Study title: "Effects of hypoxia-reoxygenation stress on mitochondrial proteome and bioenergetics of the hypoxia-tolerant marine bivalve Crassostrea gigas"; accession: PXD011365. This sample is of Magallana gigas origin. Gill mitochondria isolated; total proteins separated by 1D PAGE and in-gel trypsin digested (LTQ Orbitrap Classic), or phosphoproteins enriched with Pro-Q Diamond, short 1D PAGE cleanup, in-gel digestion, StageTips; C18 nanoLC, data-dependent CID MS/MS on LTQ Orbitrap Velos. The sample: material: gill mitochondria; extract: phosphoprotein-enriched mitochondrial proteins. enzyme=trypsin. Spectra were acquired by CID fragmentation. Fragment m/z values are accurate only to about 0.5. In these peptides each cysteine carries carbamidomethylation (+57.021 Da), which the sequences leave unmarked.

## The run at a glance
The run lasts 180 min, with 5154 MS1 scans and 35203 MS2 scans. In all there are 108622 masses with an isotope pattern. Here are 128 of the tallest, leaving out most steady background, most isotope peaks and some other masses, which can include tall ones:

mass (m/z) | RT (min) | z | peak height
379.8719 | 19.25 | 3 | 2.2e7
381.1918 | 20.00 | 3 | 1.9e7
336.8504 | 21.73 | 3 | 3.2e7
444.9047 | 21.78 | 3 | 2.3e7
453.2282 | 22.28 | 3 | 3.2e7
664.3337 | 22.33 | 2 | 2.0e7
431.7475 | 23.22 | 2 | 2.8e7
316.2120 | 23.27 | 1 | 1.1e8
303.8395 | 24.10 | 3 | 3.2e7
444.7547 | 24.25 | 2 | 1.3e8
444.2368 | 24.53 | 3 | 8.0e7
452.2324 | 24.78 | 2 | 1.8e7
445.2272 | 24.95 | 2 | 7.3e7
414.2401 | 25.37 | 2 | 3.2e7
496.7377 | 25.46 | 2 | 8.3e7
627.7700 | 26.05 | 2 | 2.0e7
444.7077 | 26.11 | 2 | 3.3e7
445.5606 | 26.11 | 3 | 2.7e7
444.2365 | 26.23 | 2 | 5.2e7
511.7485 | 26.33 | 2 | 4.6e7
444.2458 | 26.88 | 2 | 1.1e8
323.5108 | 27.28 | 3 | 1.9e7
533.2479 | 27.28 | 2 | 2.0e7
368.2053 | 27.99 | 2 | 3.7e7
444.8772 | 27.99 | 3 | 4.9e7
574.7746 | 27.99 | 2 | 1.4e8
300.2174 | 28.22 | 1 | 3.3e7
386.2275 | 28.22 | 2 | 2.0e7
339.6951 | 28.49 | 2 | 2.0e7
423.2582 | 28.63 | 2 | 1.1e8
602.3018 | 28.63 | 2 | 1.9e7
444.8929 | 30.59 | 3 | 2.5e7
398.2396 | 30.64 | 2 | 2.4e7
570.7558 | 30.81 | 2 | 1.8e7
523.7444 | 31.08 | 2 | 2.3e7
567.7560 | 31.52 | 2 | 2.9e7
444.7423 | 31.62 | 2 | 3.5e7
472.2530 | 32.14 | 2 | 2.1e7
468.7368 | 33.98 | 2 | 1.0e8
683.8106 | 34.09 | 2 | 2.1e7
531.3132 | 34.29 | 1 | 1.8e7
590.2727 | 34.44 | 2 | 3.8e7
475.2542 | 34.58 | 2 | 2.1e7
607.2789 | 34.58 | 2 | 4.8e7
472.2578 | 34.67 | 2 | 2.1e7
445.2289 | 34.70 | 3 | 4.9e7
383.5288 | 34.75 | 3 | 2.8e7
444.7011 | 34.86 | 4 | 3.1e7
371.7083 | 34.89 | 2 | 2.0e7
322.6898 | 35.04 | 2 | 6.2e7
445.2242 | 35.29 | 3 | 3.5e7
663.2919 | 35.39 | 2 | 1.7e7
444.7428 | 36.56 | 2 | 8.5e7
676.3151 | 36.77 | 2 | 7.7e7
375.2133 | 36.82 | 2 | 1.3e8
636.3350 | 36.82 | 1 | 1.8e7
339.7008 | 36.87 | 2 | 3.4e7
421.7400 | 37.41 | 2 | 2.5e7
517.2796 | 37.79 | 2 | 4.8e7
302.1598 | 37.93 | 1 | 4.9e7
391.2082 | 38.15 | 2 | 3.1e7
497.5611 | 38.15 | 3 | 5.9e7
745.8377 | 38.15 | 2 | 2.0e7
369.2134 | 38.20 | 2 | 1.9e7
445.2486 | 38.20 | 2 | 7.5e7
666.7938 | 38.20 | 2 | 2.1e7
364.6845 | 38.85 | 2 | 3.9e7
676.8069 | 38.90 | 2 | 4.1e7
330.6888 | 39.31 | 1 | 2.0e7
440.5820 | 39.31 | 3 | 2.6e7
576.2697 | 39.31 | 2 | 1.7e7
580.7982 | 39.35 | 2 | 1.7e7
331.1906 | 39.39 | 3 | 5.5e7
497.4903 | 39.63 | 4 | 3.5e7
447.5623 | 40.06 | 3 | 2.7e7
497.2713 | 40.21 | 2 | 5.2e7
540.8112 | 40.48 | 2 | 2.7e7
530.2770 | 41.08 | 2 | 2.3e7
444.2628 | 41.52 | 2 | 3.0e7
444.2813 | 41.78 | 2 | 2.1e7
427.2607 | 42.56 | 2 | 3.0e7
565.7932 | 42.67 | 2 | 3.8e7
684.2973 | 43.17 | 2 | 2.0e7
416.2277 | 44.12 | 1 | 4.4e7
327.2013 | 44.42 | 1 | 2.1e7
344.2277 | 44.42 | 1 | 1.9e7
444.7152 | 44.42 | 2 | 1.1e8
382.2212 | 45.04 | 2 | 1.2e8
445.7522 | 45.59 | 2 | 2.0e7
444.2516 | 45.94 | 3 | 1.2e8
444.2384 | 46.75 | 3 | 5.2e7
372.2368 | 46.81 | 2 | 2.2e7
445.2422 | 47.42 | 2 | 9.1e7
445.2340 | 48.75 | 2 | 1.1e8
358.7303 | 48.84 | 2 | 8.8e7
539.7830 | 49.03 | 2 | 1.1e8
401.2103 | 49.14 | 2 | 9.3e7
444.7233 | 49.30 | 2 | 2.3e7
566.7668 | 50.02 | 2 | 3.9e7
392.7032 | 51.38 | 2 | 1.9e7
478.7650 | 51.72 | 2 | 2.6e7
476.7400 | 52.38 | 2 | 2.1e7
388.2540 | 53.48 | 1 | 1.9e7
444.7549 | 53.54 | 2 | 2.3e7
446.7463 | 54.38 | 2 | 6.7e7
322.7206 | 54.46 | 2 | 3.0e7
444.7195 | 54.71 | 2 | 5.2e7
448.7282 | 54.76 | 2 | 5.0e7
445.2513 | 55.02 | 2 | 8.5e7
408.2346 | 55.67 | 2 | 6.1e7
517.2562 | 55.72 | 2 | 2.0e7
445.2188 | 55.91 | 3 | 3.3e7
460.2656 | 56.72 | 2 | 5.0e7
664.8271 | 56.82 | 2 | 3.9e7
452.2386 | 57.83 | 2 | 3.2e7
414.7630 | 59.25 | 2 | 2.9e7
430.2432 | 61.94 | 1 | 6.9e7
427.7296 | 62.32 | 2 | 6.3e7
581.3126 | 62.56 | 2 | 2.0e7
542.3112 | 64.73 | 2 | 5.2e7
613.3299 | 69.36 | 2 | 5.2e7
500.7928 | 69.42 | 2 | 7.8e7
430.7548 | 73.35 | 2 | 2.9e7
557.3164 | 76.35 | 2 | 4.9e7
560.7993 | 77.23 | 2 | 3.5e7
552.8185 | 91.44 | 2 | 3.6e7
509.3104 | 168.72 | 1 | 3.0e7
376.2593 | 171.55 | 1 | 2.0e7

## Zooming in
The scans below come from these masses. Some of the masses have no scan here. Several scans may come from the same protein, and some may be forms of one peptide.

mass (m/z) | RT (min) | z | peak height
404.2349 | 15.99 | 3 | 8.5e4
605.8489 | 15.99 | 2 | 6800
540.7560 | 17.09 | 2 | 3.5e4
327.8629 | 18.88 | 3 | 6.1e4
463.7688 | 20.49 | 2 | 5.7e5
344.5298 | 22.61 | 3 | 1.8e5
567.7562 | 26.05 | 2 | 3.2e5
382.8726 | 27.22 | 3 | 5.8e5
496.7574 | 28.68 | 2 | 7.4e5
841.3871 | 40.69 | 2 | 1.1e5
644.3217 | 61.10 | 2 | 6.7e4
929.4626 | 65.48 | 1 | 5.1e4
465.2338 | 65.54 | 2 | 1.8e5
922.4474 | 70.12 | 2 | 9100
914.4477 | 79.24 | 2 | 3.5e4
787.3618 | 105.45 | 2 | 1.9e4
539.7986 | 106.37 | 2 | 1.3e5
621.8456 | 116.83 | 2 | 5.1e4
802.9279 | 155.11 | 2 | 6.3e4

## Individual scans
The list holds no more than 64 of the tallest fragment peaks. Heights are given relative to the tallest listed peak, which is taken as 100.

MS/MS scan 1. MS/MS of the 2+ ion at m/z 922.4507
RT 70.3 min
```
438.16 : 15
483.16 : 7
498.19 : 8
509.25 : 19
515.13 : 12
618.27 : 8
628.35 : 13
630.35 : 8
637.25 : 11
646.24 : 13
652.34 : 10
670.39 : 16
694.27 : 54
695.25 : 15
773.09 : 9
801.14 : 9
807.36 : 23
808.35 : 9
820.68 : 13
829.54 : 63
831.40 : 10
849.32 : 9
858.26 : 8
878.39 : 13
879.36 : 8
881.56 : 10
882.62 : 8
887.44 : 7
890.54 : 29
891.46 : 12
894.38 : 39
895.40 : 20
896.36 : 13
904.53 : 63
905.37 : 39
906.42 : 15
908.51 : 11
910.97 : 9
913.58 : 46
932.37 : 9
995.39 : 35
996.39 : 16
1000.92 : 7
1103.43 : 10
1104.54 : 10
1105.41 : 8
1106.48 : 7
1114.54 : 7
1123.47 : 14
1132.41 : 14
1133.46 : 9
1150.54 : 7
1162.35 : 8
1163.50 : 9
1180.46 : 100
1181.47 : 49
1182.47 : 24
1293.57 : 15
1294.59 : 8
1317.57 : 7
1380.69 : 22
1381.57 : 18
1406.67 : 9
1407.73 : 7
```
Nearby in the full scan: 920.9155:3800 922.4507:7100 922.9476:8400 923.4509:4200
Fragment assignments: 438.16 y4+ | 509.25 y5+ | 637.25 y6+ | 694.27 y7+ | 807.36 y8+ | 894.38 y9+ | 995.39 y10+ | 498.19 y10++ | 1123.47 y11+ | 1180.46 y12+ | 1293.57 y13+ | 1380.69 y14+ | 829.54 y17++ | 849.32 b9+ | 1150.54 b12+ | 1406.67 b15+ | 1163.50 y12-NH3+ | 646.24 b7-H2O+ | 831.40 b9-H2O+ | 932.37 b10-H2O+ | 1132.41 b12-H2O+ | 1317.57 b14-H2O+ | 913.58 precursor-H2O++ | 695.25 y7+ isotope | 808.35 y8+ isotope | 895.40 y9+ isotope | 996.39 y10+ isotope | 1181.47 y12+ isotope | 1294.59 y13+ isotope | 1381.57 y14+ isotope | 1407.73 b15+ isotope
Call: SVGGYSIGQTSLGQASM[Oxidation]GK (90%)
Protein: Uncharacterized protein (A0A8W8MZI8, Magallana gigas)

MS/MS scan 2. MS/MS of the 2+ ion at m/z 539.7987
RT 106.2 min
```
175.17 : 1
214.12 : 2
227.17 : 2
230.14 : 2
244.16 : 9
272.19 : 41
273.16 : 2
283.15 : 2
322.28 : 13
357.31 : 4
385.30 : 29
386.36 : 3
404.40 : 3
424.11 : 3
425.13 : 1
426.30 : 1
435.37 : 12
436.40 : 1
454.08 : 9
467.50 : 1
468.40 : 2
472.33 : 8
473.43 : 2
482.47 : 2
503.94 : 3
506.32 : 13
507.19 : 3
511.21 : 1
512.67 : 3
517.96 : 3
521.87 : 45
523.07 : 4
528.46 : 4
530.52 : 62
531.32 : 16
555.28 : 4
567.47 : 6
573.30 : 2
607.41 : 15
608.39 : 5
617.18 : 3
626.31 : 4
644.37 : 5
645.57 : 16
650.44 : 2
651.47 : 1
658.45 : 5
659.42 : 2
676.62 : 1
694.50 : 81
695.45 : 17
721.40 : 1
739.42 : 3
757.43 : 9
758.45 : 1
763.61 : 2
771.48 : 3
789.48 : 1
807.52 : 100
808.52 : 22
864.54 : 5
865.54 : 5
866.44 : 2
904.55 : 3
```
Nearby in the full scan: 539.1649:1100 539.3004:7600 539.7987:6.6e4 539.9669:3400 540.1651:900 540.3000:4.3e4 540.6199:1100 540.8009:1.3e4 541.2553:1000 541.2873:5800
Fragment assignments: 175.17 y1+ | 322.28 y2+ | 435.37 y3+ | 506.32 y4+ | 607.41 y5+ | 694.50 y6+ | 807.52 y7+ | 404.40 y7++ | 454.08 y8++ | 272.19 b3+ | 385.30 b4+ | 472.33 b5+ | 573.30 b6+ | 644.37 b7+ | 757.43 b8+ | 904.55 b9+ | 555.28 b6-H2O+ | 626.31 b7-H2O+ | 739.42 b8-H2O+ | 244.16 a3+ | 357.31 a4+ | 530.52 precursor-H2O++ | 386.36 b4+ isotope | 436.40 y3+ isotope | 473.43 b5+ isotope | 507.19 y4+ isotope | 608.39 y5+ isotope | 695.45 y6+ isotope | 758.45 b8+ isotope | 808.52 y7+ isotope
Call: DGVISTALFR (99%)
Protein: Programmed cell death protein 4 (PDCD4, A0A893CGW6, Magallana gigas)

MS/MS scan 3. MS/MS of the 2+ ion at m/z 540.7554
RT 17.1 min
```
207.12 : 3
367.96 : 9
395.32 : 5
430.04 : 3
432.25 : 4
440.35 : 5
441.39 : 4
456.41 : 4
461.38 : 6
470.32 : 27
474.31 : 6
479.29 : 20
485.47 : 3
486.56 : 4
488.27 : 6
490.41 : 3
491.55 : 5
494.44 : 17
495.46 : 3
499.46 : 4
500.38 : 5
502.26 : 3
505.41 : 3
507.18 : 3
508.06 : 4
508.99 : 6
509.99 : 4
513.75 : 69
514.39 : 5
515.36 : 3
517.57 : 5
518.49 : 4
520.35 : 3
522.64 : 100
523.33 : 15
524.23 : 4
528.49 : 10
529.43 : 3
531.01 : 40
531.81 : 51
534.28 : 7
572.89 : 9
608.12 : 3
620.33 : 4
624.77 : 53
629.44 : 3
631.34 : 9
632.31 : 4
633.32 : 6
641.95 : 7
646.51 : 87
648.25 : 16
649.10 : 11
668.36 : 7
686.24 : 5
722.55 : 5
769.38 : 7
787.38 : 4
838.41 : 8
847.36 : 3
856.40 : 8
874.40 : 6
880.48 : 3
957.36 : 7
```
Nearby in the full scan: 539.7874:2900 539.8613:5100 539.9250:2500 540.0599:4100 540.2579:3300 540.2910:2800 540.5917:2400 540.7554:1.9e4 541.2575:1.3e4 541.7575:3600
Fragment assignments: 207.12 y2+ | 395.32 y4+ | 838.41 y8+ | 686.24 b6+ | 787.38 b7+ | 874.40 b8+ | 668.36 b6-H2O+ | 769.38 b7-H2O+ | 856.40 b8-H2O+ | 957.36 b9-H2O+ | 531.81 precursor-H2O++
Call: ELKADETSTS (90%)
Protein: Calcium-binding protein 39 (A0A8W8IU11, Magallana gigas)

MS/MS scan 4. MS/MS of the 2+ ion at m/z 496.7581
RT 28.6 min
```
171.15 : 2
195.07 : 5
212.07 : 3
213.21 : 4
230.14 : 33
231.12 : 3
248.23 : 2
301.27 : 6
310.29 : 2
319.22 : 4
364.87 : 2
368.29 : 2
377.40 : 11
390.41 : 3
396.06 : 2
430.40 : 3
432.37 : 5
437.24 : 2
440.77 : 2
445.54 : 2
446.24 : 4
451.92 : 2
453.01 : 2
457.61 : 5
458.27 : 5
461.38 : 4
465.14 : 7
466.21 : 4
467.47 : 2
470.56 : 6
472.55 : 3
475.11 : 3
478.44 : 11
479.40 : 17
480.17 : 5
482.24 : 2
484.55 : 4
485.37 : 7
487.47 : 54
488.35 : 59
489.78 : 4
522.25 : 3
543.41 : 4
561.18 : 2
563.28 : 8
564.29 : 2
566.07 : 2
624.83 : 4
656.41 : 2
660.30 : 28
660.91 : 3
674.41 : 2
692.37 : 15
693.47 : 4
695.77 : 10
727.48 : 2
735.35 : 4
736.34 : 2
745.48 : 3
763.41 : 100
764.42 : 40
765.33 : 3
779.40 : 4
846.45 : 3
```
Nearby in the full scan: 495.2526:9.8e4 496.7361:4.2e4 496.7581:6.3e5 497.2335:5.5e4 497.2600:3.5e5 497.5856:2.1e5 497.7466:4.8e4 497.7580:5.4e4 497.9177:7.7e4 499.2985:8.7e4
Fragment assignments: 319.22 y3+ | 432.37 y4+ | 563.28 y5+ | 692.37 y6+ | 763.41 y7+ | 446.24 y8++ | 230.14 b2+ | 846.45 b8+ | 212.07 b2-H2O+ | 213.21 b2-NH3+ | 656.41 b6-H2O+ | 487.47 precursor-H2O++ | 564.29 y5+ isotope | 693.47 y6+ isotope | 764.42 y7+ isotope
Call: TQAEMLATK (99%)
Protein: Shootin-1 (A0A8W8ISG6, Magallana gigas)

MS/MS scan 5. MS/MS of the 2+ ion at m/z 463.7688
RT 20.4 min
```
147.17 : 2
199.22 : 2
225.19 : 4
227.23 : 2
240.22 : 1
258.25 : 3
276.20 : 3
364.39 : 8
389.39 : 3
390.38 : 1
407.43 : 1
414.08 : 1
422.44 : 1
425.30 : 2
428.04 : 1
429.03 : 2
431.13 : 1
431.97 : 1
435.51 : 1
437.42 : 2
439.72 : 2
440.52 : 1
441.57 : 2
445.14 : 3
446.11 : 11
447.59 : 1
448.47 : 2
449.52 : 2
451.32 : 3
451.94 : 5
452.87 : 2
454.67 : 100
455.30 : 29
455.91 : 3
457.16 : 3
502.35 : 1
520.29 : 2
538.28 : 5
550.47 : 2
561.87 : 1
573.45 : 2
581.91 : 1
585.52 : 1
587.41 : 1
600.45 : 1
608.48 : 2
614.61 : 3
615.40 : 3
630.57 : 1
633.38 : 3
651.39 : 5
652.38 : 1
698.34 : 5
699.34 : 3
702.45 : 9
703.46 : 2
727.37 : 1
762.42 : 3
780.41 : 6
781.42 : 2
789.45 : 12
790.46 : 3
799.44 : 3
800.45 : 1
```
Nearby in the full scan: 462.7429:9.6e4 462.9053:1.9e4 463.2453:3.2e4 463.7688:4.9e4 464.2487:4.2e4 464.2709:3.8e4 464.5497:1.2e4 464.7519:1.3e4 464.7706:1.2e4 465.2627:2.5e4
Fragment assignments: 276.20 y2+ | 615.40 y5+ | 702.45 y6+ | 789.45 y7+ | 225.19 b2+ | 538.28 b5+ | 651.39 b6+ | 780.41 b7+ | 633.38 b6-H2O+ | 762.42 b7-H2O+ | 454.67 precursor-H2O++ | 652.38 b6+ isotope | 703.46 y6+ isotope | 781.42 b7+ isotope | 790.46 y7+ isotope
Call: HSSIIIEK (99%)
Protein: Uncharacterized protein (A0A8W8M449, Magallana gigas)

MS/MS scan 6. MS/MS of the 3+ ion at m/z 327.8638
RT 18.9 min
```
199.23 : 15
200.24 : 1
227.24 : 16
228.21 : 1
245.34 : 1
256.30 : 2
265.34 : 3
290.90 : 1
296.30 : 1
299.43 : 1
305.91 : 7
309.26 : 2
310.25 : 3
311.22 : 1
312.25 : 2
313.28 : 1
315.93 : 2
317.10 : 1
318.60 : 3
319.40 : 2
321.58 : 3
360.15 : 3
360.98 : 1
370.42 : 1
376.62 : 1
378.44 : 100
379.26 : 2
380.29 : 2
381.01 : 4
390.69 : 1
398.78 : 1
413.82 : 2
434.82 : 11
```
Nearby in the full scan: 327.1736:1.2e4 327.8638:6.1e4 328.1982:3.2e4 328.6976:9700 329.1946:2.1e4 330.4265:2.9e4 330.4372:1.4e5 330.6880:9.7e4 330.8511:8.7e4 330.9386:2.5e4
Fragment assignments: no assignments
Call: unidentified

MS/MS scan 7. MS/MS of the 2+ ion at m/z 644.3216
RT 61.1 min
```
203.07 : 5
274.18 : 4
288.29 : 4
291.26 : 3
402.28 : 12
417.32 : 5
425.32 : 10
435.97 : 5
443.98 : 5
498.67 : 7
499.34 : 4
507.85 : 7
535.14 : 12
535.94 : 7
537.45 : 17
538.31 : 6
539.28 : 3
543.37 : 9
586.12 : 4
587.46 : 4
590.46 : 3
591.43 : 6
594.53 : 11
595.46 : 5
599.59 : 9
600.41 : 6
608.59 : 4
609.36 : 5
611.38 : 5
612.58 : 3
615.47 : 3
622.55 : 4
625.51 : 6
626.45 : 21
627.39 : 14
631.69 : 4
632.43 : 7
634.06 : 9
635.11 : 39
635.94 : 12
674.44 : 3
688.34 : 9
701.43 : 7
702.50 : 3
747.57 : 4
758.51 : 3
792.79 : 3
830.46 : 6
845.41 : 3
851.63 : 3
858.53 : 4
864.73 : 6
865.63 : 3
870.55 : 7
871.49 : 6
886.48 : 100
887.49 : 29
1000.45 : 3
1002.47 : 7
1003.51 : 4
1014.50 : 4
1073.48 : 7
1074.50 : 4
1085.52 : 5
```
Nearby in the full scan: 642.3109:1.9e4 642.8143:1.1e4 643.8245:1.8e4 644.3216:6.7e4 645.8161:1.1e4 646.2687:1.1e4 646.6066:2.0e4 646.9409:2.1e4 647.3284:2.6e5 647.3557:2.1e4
Fragment assignments: 288.29 y2+ | 417.32 y3+ | 587.46 y5+ | 674.44 y6+ | 886.48 y8+ | 1014.50 y9+ | 543.37 y10++ | 203.07 b2+ | 274.18 b3+ | 402.28 b4+ | 499.34 b5+ | 701.43 b7+ | 758.51 b8+ | 1000.45 b10+ | 635.11 precursor-H2O++ | 702.50 b7+ isotope | 887.49 y8+ isotope
Call: AMAQPDSGLEIR (99%)
Protein: Segment polarity protein dishevelled-like protein DVL-3 (CGI_10024106, K1PX02, Magallana gigas)

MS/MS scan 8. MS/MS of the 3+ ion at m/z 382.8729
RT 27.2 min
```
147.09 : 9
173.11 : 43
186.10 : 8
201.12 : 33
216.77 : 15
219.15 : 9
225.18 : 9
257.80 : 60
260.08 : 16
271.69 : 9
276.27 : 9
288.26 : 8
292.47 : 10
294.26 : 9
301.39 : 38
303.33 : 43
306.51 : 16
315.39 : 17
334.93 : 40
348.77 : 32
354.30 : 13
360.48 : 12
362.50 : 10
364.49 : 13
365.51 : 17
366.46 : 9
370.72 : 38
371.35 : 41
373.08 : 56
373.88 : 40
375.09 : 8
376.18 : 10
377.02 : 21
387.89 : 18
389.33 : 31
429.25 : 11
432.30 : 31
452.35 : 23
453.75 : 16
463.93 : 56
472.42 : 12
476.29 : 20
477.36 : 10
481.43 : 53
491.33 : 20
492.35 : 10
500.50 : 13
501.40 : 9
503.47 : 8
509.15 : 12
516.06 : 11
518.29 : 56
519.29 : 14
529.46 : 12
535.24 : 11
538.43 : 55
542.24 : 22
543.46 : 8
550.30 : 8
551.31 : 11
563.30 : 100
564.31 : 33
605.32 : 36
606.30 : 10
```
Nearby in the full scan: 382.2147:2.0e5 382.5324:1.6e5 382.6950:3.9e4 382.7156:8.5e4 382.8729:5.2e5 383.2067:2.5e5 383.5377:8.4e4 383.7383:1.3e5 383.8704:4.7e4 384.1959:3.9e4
Fragment assignments: 147.09 y1+ | 276.27 y2+ | 389.33 y3+ | 518.29 y4+ | 605.32 y5+ | 303.33 y5++ | 481.43 y8++ | 538.43 y9++ | 186.10 b2+ | 429.25 b4+ | 542.24 b5+ | 271.69 b5++ | 519.29 y4+ isotope | 606.30 y5+ isotope
Call: ANKDISELEK (98%)
Protein: Uncharacterized protein (A0A8W8K7S6, Magallana gigas)

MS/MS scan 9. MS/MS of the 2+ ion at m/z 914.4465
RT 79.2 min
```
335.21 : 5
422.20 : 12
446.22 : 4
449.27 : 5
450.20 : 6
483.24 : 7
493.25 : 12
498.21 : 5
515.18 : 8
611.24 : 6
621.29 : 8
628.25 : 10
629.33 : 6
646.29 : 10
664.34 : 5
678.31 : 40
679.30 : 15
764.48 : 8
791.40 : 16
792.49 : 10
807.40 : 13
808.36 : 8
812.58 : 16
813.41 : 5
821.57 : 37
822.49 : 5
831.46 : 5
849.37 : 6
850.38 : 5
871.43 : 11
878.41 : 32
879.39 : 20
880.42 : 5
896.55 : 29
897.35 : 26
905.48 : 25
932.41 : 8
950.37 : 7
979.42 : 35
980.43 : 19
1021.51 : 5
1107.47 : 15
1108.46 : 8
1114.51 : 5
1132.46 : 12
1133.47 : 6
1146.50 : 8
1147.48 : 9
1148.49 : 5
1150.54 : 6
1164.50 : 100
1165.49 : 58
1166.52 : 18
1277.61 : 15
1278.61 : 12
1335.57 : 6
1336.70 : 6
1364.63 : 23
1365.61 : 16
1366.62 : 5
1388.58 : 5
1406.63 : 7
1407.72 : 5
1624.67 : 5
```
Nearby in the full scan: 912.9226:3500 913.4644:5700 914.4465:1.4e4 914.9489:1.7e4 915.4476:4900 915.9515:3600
Compared with scan 1, this peptide measures about 16.01 Da lighter. The peaks in common include scan 1's b9+, b12+ and b15+. Shifted by that mass: that scan's y4+ to 422.20, y5+ to 493.25, y6+ to 621.29, y7+ to 678.31, y8+ to 791.40.
Fragment assignments: 335.21 y3+ | 422.20 y4+ | 493.25 y5+ | 621.29 y6+ | 678.31 y7+ | 791.40 y8+ | 878.41 y9+ | 979.42 y10+ | 1107.47 y11+ | 1164.50 y12+ | 1277.61 y13+ | 1364.63 y14+ | 764.48 y15++ | 821.57 y17++ | 871.43 y18++ | 664.34 b7+ | 849.37 b9+ | 950.37 b10+ | 1150.54 b12+ | 1335.57 b14+ | 1406.63 b15+ | 1146.50 y12-H2O+ | 1147.48 y12-NH3+ | 812.58 y17-H2O++ | 446.22 b5-H2O+ | 646.29 b7-H2O+ | 831.46 b9-H2O+ | 932.41 b10-H2O+ | 1132.46 b12-H2O+ | 1388.58 b15-H2O+ | 905.48 precursor-H2O++ | 679.30 y7+ isotope | 792.49 y8+ isotope | 879.39 y9+ isotope | 980.43 y10+ isotope | 1108.46 y11+ isotope | 1148.49 y12-NH3+ isotope | 1165.49 y12+ isotope | 1278.61 y13+ isotope | 1365.61 y14+ isotope | 1407.72 b15+ isotope
Call: SVGGYSIGQTSLGQASMGK (99%)
Protein: Uncharacterized protein (A0A8W8MZI8, Magallana gigas)

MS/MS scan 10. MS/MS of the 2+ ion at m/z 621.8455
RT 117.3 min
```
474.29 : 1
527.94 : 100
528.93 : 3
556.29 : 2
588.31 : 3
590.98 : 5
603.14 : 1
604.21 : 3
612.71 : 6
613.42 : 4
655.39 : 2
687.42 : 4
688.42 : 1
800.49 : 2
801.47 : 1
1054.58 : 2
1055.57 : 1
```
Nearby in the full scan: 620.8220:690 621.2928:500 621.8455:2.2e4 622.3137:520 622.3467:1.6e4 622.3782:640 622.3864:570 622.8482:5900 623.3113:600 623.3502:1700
Fragment assignments: no assignments
Call: no confident match

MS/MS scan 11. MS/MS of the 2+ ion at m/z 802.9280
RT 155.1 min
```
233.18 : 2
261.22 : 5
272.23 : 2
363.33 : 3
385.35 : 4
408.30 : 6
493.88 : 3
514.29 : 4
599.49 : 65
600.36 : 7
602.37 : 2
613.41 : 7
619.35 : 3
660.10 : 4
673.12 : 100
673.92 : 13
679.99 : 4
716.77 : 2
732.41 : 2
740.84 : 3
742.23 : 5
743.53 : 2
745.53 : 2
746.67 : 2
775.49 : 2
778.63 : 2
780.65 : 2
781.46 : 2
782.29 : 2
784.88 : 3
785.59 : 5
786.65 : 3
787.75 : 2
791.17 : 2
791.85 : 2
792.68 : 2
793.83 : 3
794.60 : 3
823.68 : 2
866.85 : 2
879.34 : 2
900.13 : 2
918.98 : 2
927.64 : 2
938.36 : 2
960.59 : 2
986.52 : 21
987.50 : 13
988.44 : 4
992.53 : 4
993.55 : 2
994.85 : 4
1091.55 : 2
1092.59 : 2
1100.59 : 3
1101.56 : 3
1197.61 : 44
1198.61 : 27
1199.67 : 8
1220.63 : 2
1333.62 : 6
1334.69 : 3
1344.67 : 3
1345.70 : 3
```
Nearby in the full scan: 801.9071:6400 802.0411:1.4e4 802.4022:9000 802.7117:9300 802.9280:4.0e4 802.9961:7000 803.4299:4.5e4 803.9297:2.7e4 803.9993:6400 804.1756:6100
Fragment assignments: 272.23 y2+ | 385.35 y3+ | 514.29 y4+ | 613.41 y5+ | 986.52 y8+ | 493.88 y8++ | 1100.59 y9+ | 1197.61 y10+ | 599.49 y10++ | 1344.67 y11+ | 673.12 y11++ | 261.22 b2+ | 408.30 b3+ | 619.35 b5+ | 992.53 b8+ | 1091.55 b9+ | 1220.63 b10+ | 1333.62 b11+ | 233.18 a2+ | 987.50 y8+ isotope | 993.55 b8+ isotope | 1092.59 b9+ isotope | 1101.56 y9+ isotope | 1198.61 y10+ isotope | 1334.69 b11+ isotope | 1345.70 y11+ isotope
Call: LFFPNPFEVELPR (99%)
Protein: 39S ribosomal protein L1, mitochondrial (A0A8W8MFF3, Magallana gigas)

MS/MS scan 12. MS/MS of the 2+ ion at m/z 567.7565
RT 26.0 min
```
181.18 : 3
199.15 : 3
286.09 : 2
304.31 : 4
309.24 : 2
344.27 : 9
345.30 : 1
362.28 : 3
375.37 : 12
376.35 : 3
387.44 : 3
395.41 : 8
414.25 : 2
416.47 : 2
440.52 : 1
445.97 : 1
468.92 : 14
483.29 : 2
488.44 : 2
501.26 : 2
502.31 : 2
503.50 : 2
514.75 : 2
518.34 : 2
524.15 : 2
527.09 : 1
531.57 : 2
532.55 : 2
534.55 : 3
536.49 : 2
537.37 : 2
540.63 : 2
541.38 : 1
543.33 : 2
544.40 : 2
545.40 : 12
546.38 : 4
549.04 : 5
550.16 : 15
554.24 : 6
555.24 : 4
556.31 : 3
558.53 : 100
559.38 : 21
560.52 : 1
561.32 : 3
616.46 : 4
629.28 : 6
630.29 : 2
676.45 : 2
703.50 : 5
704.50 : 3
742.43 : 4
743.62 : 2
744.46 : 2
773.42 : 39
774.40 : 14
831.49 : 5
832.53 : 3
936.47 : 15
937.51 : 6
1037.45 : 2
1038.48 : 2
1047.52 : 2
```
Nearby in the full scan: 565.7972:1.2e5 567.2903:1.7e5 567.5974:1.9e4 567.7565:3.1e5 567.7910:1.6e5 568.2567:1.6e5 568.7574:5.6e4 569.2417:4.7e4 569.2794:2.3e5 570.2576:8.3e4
Fragment assignments: 304.31 y2+ | 561.32 y4+ | 676.45 y5+ | 773.42 y6+ | 387.44 y6++ | 936.47 y7+ | 468.92 y7++ | 1037.45 y8+ | 199.15 b2+ | 362.28 b3+ | 831.49 b7+ | 543.33 y4-H2O+ | 181.18 b2-H2O+ | 344.27 b3-H2O+ | 558.53 precursor-H2O++ | 774.40 y6+ isotope | 832.53 b7+ isotope | 937.51 y7+ isotope | 1038.48 y8+ isotope
Call: PTYPDQEER (99%)
Protein: Uncharacterized protein (A0A8W8K7S6, Magallana gigas)

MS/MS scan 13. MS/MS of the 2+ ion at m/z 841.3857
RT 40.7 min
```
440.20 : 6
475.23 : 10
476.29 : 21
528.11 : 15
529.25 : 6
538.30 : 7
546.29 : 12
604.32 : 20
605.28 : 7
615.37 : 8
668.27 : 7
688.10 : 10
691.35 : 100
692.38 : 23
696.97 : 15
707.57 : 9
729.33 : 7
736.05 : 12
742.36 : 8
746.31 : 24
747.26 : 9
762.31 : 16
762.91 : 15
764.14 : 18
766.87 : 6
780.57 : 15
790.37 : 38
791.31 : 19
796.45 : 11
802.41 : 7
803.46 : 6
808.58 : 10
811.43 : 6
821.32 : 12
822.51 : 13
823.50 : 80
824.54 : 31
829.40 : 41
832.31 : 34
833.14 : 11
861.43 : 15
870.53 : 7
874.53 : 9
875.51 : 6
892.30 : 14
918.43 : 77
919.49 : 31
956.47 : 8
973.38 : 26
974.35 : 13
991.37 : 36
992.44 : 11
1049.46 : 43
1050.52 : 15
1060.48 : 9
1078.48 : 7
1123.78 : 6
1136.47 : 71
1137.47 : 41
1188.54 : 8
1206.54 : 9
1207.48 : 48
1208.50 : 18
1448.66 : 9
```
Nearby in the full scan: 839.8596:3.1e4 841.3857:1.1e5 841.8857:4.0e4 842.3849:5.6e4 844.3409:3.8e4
Fragment assignments: 476.29 y5+ | 604.32 y6+ | 691.35 y7+ | 790.37 y8+ | 861.43 y9+ | 918.43 y10+ | 1049.46 y11+ | 1136.47 y12+ | 1207.48 y13+ | 668.27 y14++ | 696.97 y15++ | 762.31 y16++ | 475.23 b5+ | 546.29 b6+ | 764.14 b8+ | 821.32 b9+ | 892.30 b10+ | 991.37 b11+ | 1078.48 b12+ | 1206.54 b13+ | 1448.66 b16+ | 528.11 b6-H2O+ | 746.31 b8-H2O+ | 973.38 b11-H2O+ | 1060.48 b12-H2O+ | 1188.54 b13-H2O+ | 832.31 precursor-H2O++ | 692.38 y7+ isotope | 791.31 y8+ isotope | 919.49 y10+ isotope | 992.44 b11+ isotope | 1050.52 y11+ isotope | 1137.47 y12+ isotope | 1208.50 y13+ isotope
Call: ASMGQASMGAVSQGGQSK (99%)
Protein: Uncharacterized protein (A0A8W8MZI8, Magallana gigas)

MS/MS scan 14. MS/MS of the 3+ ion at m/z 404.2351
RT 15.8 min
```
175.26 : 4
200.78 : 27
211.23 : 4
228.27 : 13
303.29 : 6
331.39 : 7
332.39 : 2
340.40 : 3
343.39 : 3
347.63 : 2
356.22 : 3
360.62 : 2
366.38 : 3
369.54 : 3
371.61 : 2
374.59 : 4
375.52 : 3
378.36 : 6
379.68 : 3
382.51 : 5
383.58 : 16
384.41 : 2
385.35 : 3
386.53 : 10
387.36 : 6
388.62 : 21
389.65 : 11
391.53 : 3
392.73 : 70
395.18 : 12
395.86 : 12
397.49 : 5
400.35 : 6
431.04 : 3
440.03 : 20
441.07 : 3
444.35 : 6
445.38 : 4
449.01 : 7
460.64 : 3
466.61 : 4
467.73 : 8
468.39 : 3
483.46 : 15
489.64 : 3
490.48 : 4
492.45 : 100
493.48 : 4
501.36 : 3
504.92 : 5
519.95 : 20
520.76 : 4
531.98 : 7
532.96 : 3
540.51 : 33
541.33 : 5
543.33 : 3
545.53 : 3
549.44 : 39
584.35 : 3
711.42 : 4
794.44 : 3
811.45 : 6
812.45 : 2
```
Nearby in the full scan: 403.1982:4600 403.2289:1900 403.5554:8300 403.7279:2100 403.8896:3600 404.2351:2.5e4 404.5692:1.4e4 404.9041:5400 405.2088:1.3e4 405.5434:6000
Fragment assignments: 175.26 y1+ | 303.29 y3+ | 400.35 y4+ | 200.78 y4++ | 501.36 y5+ | 711.42 y7+ | 492.45 y10++ | 549.44 y11++ | 228.27 b2+ | 811.45 b8+ | 440.03 y9-H2O++ | 540.51 y11-H2O++ | 812.45 b8+ isotope
Call: INSGKPLTPGAR (99%)
Protein: Shootin-1 (A0A8W8ISG6, Magallana gigas)

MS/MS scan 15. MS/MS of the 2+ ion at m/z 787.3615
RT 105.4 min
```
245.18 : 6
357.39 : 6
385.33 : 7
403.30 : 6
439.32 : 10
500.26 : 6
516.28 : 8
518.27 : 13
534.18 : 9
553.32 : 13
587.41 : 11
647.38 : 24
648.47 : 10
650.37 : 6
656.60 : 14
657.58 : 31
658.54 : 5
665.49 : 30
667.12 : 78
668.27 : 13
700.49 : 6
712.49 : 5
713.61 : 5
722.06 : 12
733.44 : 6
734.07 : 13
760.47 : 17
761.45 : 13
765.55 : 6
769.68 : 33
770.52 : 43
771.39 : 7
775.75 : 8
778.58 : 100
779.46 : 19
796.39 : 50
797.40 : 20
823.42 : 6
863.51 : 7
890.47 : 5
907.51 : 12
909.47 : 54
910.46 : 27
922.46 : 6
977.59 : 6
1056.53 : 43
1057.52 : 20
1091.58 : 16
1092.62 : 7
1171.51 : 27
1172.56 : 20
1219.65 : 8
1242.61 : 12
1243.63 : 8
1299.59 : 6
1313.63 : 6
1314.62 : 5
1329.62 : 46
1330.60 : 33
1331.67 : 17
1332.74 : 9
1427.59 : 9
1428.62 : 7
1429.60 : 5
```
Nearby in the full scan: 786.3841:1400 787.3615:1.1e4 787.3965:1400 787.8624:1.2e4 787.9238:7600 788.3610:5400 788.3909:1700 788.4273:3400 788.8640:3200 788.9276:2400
Fragment assignments: 439.32 y3+ | 553.32 y4+ | 796.39 y6+ | 909.47 y7+ | 1056.53 y8+ | 1171.51 y9+ | 1242.61 y10+ | 1329.62 y11+ | 665.49 y11++ | 722.06 y12++ | 245.18 b2+ | 403.30 b4+ | 518.27 b5+ | 907.51 b8+ | 1427.59 b12+ | 650.37 y5-NH3+ | 385.33 b4-H2O+ | 500.26 b5-H2O+ | 647.38 b6-H2O+ | 760.47 b7-H2O+ | 890.47 b8-NH3+ | 778.58 precursor-H2O++ | 648.47 b6-H2O+ isotope | 797.40 y6+ isotope | 910.46 y7+ isotope | 1057.52 y8+ isotope | 1172.56 y9+ isotope | 1243.63 y10+ isotope | 1330.60 y11+ isotope | 1428.62 b12+ isotope
Call: MLSADFLENNYEK (99%)
Protein: Calcium-binding protein 39 (A0A8W8IU11, Magallana gigas)

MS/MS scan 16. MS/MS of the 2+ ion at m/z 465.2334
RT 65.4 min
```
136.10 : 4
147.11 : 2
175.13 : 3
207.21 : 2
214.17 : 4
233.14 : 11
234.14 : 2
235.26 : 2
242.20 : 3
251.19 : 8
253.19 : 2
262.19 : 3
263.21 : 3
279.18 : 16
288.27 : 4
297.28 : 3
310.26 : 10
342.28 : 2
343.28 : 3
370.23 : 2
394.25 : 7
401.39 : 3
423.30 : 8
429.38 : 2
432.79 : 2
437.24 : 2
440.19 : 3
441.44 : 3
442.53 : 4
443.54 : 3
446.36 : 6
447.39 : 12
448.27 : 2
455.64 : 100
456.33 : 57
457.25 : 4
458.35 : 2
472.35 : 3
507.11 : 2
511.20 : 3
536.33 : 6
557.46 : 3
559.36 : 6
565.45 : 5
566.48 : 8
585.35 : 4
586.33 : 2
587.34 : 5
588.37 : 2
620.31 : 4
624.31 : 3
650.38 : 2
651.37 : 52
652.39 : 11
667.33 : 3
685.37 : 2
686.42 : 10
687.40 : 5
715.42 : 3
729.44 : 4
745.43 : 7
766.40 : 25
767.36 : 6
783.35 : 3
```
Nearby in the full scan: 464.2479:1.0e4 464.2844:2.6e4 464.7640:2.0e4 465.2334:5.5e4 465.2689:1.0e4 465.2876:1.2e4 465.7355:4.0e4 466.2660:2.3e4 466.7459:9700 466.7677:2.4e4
Fragment assignments: 147.11 y1+ | 310.26 y2+ | 423.30 y3+ | 536.33 y4+ | 651.37 y5+ | 766.40 y6+ | 279.18 b2+ | 394.25 b3+ | 620.31 b5+ | 783.35 b6+ | 251.19 a2+ | 456.33 precursor-H2O++ | 652.39 y5+ isotope | 767.36 y6+ isotope
Call: YDDLLYK (99%)
Protein: Shootin-1 (A0A8W8ISG6, Magallana gigas)

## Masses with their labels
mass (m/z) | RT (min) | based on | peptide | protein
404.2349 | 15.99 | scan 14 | INSGKPLTPGAR | Shootin-1 (A0A8W8ISG6)
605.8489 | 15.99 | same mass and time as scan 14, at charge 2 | INSGKPLTPGAR | Shootin-1 (A0A8W8ISG6)
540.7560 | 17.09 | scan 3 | ELKADETSTS | Calcium-binding protein 39 (A0A8W8IU11)
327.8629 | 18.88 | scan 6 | unlabelled | -
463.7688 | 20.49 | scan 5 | HSSIIIEK | Uncharacterized protein (A0A8W8M449)
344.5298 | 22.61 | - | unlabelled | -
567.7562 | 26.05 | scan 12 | PTYPDQEER | Uncharacterized protein (A0A8W8K7S6)
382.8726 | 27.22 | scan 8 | ANKDISELEK | Uncharacterized protein (A0A8W8K7S6)
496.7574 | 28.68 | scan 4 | TQAEMLATK | Shootin-1 (A0A8W8ISG6)
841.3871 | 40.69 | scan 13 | ASMGQASMGAVSQGGQSK | Uncharacterized protein (A0A8W8MZI8)
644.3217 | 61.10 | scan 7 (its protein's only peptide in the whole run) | AMAQPDSGLEIR | Segment polarity protein dishevelled-like protein DVL-3 (K1PX02) (rests on one peptide)
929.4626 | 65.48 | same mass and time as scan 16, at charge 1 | YDDLLYK | Shootin-1 (A0A8W8ISG6)
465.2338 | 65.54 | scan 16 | YDDLLYK | Shootin-1 (A0A8W8ISG6)
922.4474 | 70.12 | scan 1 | SVGGYSIGQTSLGQASM[Oxidation]GK | Uncharacterized protein (A0A8W8MZI8)
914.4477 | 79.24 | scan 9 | SVGGYSIGQTSLGQASMGK | Uncharacterized protein (A0A8W8MZI8)
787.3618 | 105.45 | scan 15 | MLSADFLENNYEK | Calcium-binding protein 39 (A0A8W8IU11)
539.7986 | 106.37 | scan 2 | DGVISTALFR | PDCD4
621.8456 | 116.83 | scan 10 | unlabelled | -
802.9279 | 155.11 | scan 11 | LFFPNPFEVELPR | 39S ribosomal protein L1, mitochondrial (A0A8W8MFF3)

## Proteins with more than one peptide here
- Scans 1, 9 and 13: 2 peptides of Uncharacterized protein (A0A8W8MZI8, Magallana gigas). These scans cover residues 252-288 of its 294 residues.
- Scans 3 and 15: 2 peptides of Calcium-binding protein 39 (A0A8W8IU11, Magallana gigas). These scans cover residues 196-208 and 331-340 of its 340 residues.
- Scans 4, 14 and 16: 3 peptides of Shootin-1 (A0A8W8ISG6, Magallana gigas). These scans cover residues 28-34, 85-93 and 402-413 of its 563 residues.
- Scans 8 and 12: 2 peptides of Uncharacterized protein (A0A8W8K7S6, Magallana gigas). These scans cover residues 2-10 and 35-44 of its 270 residues.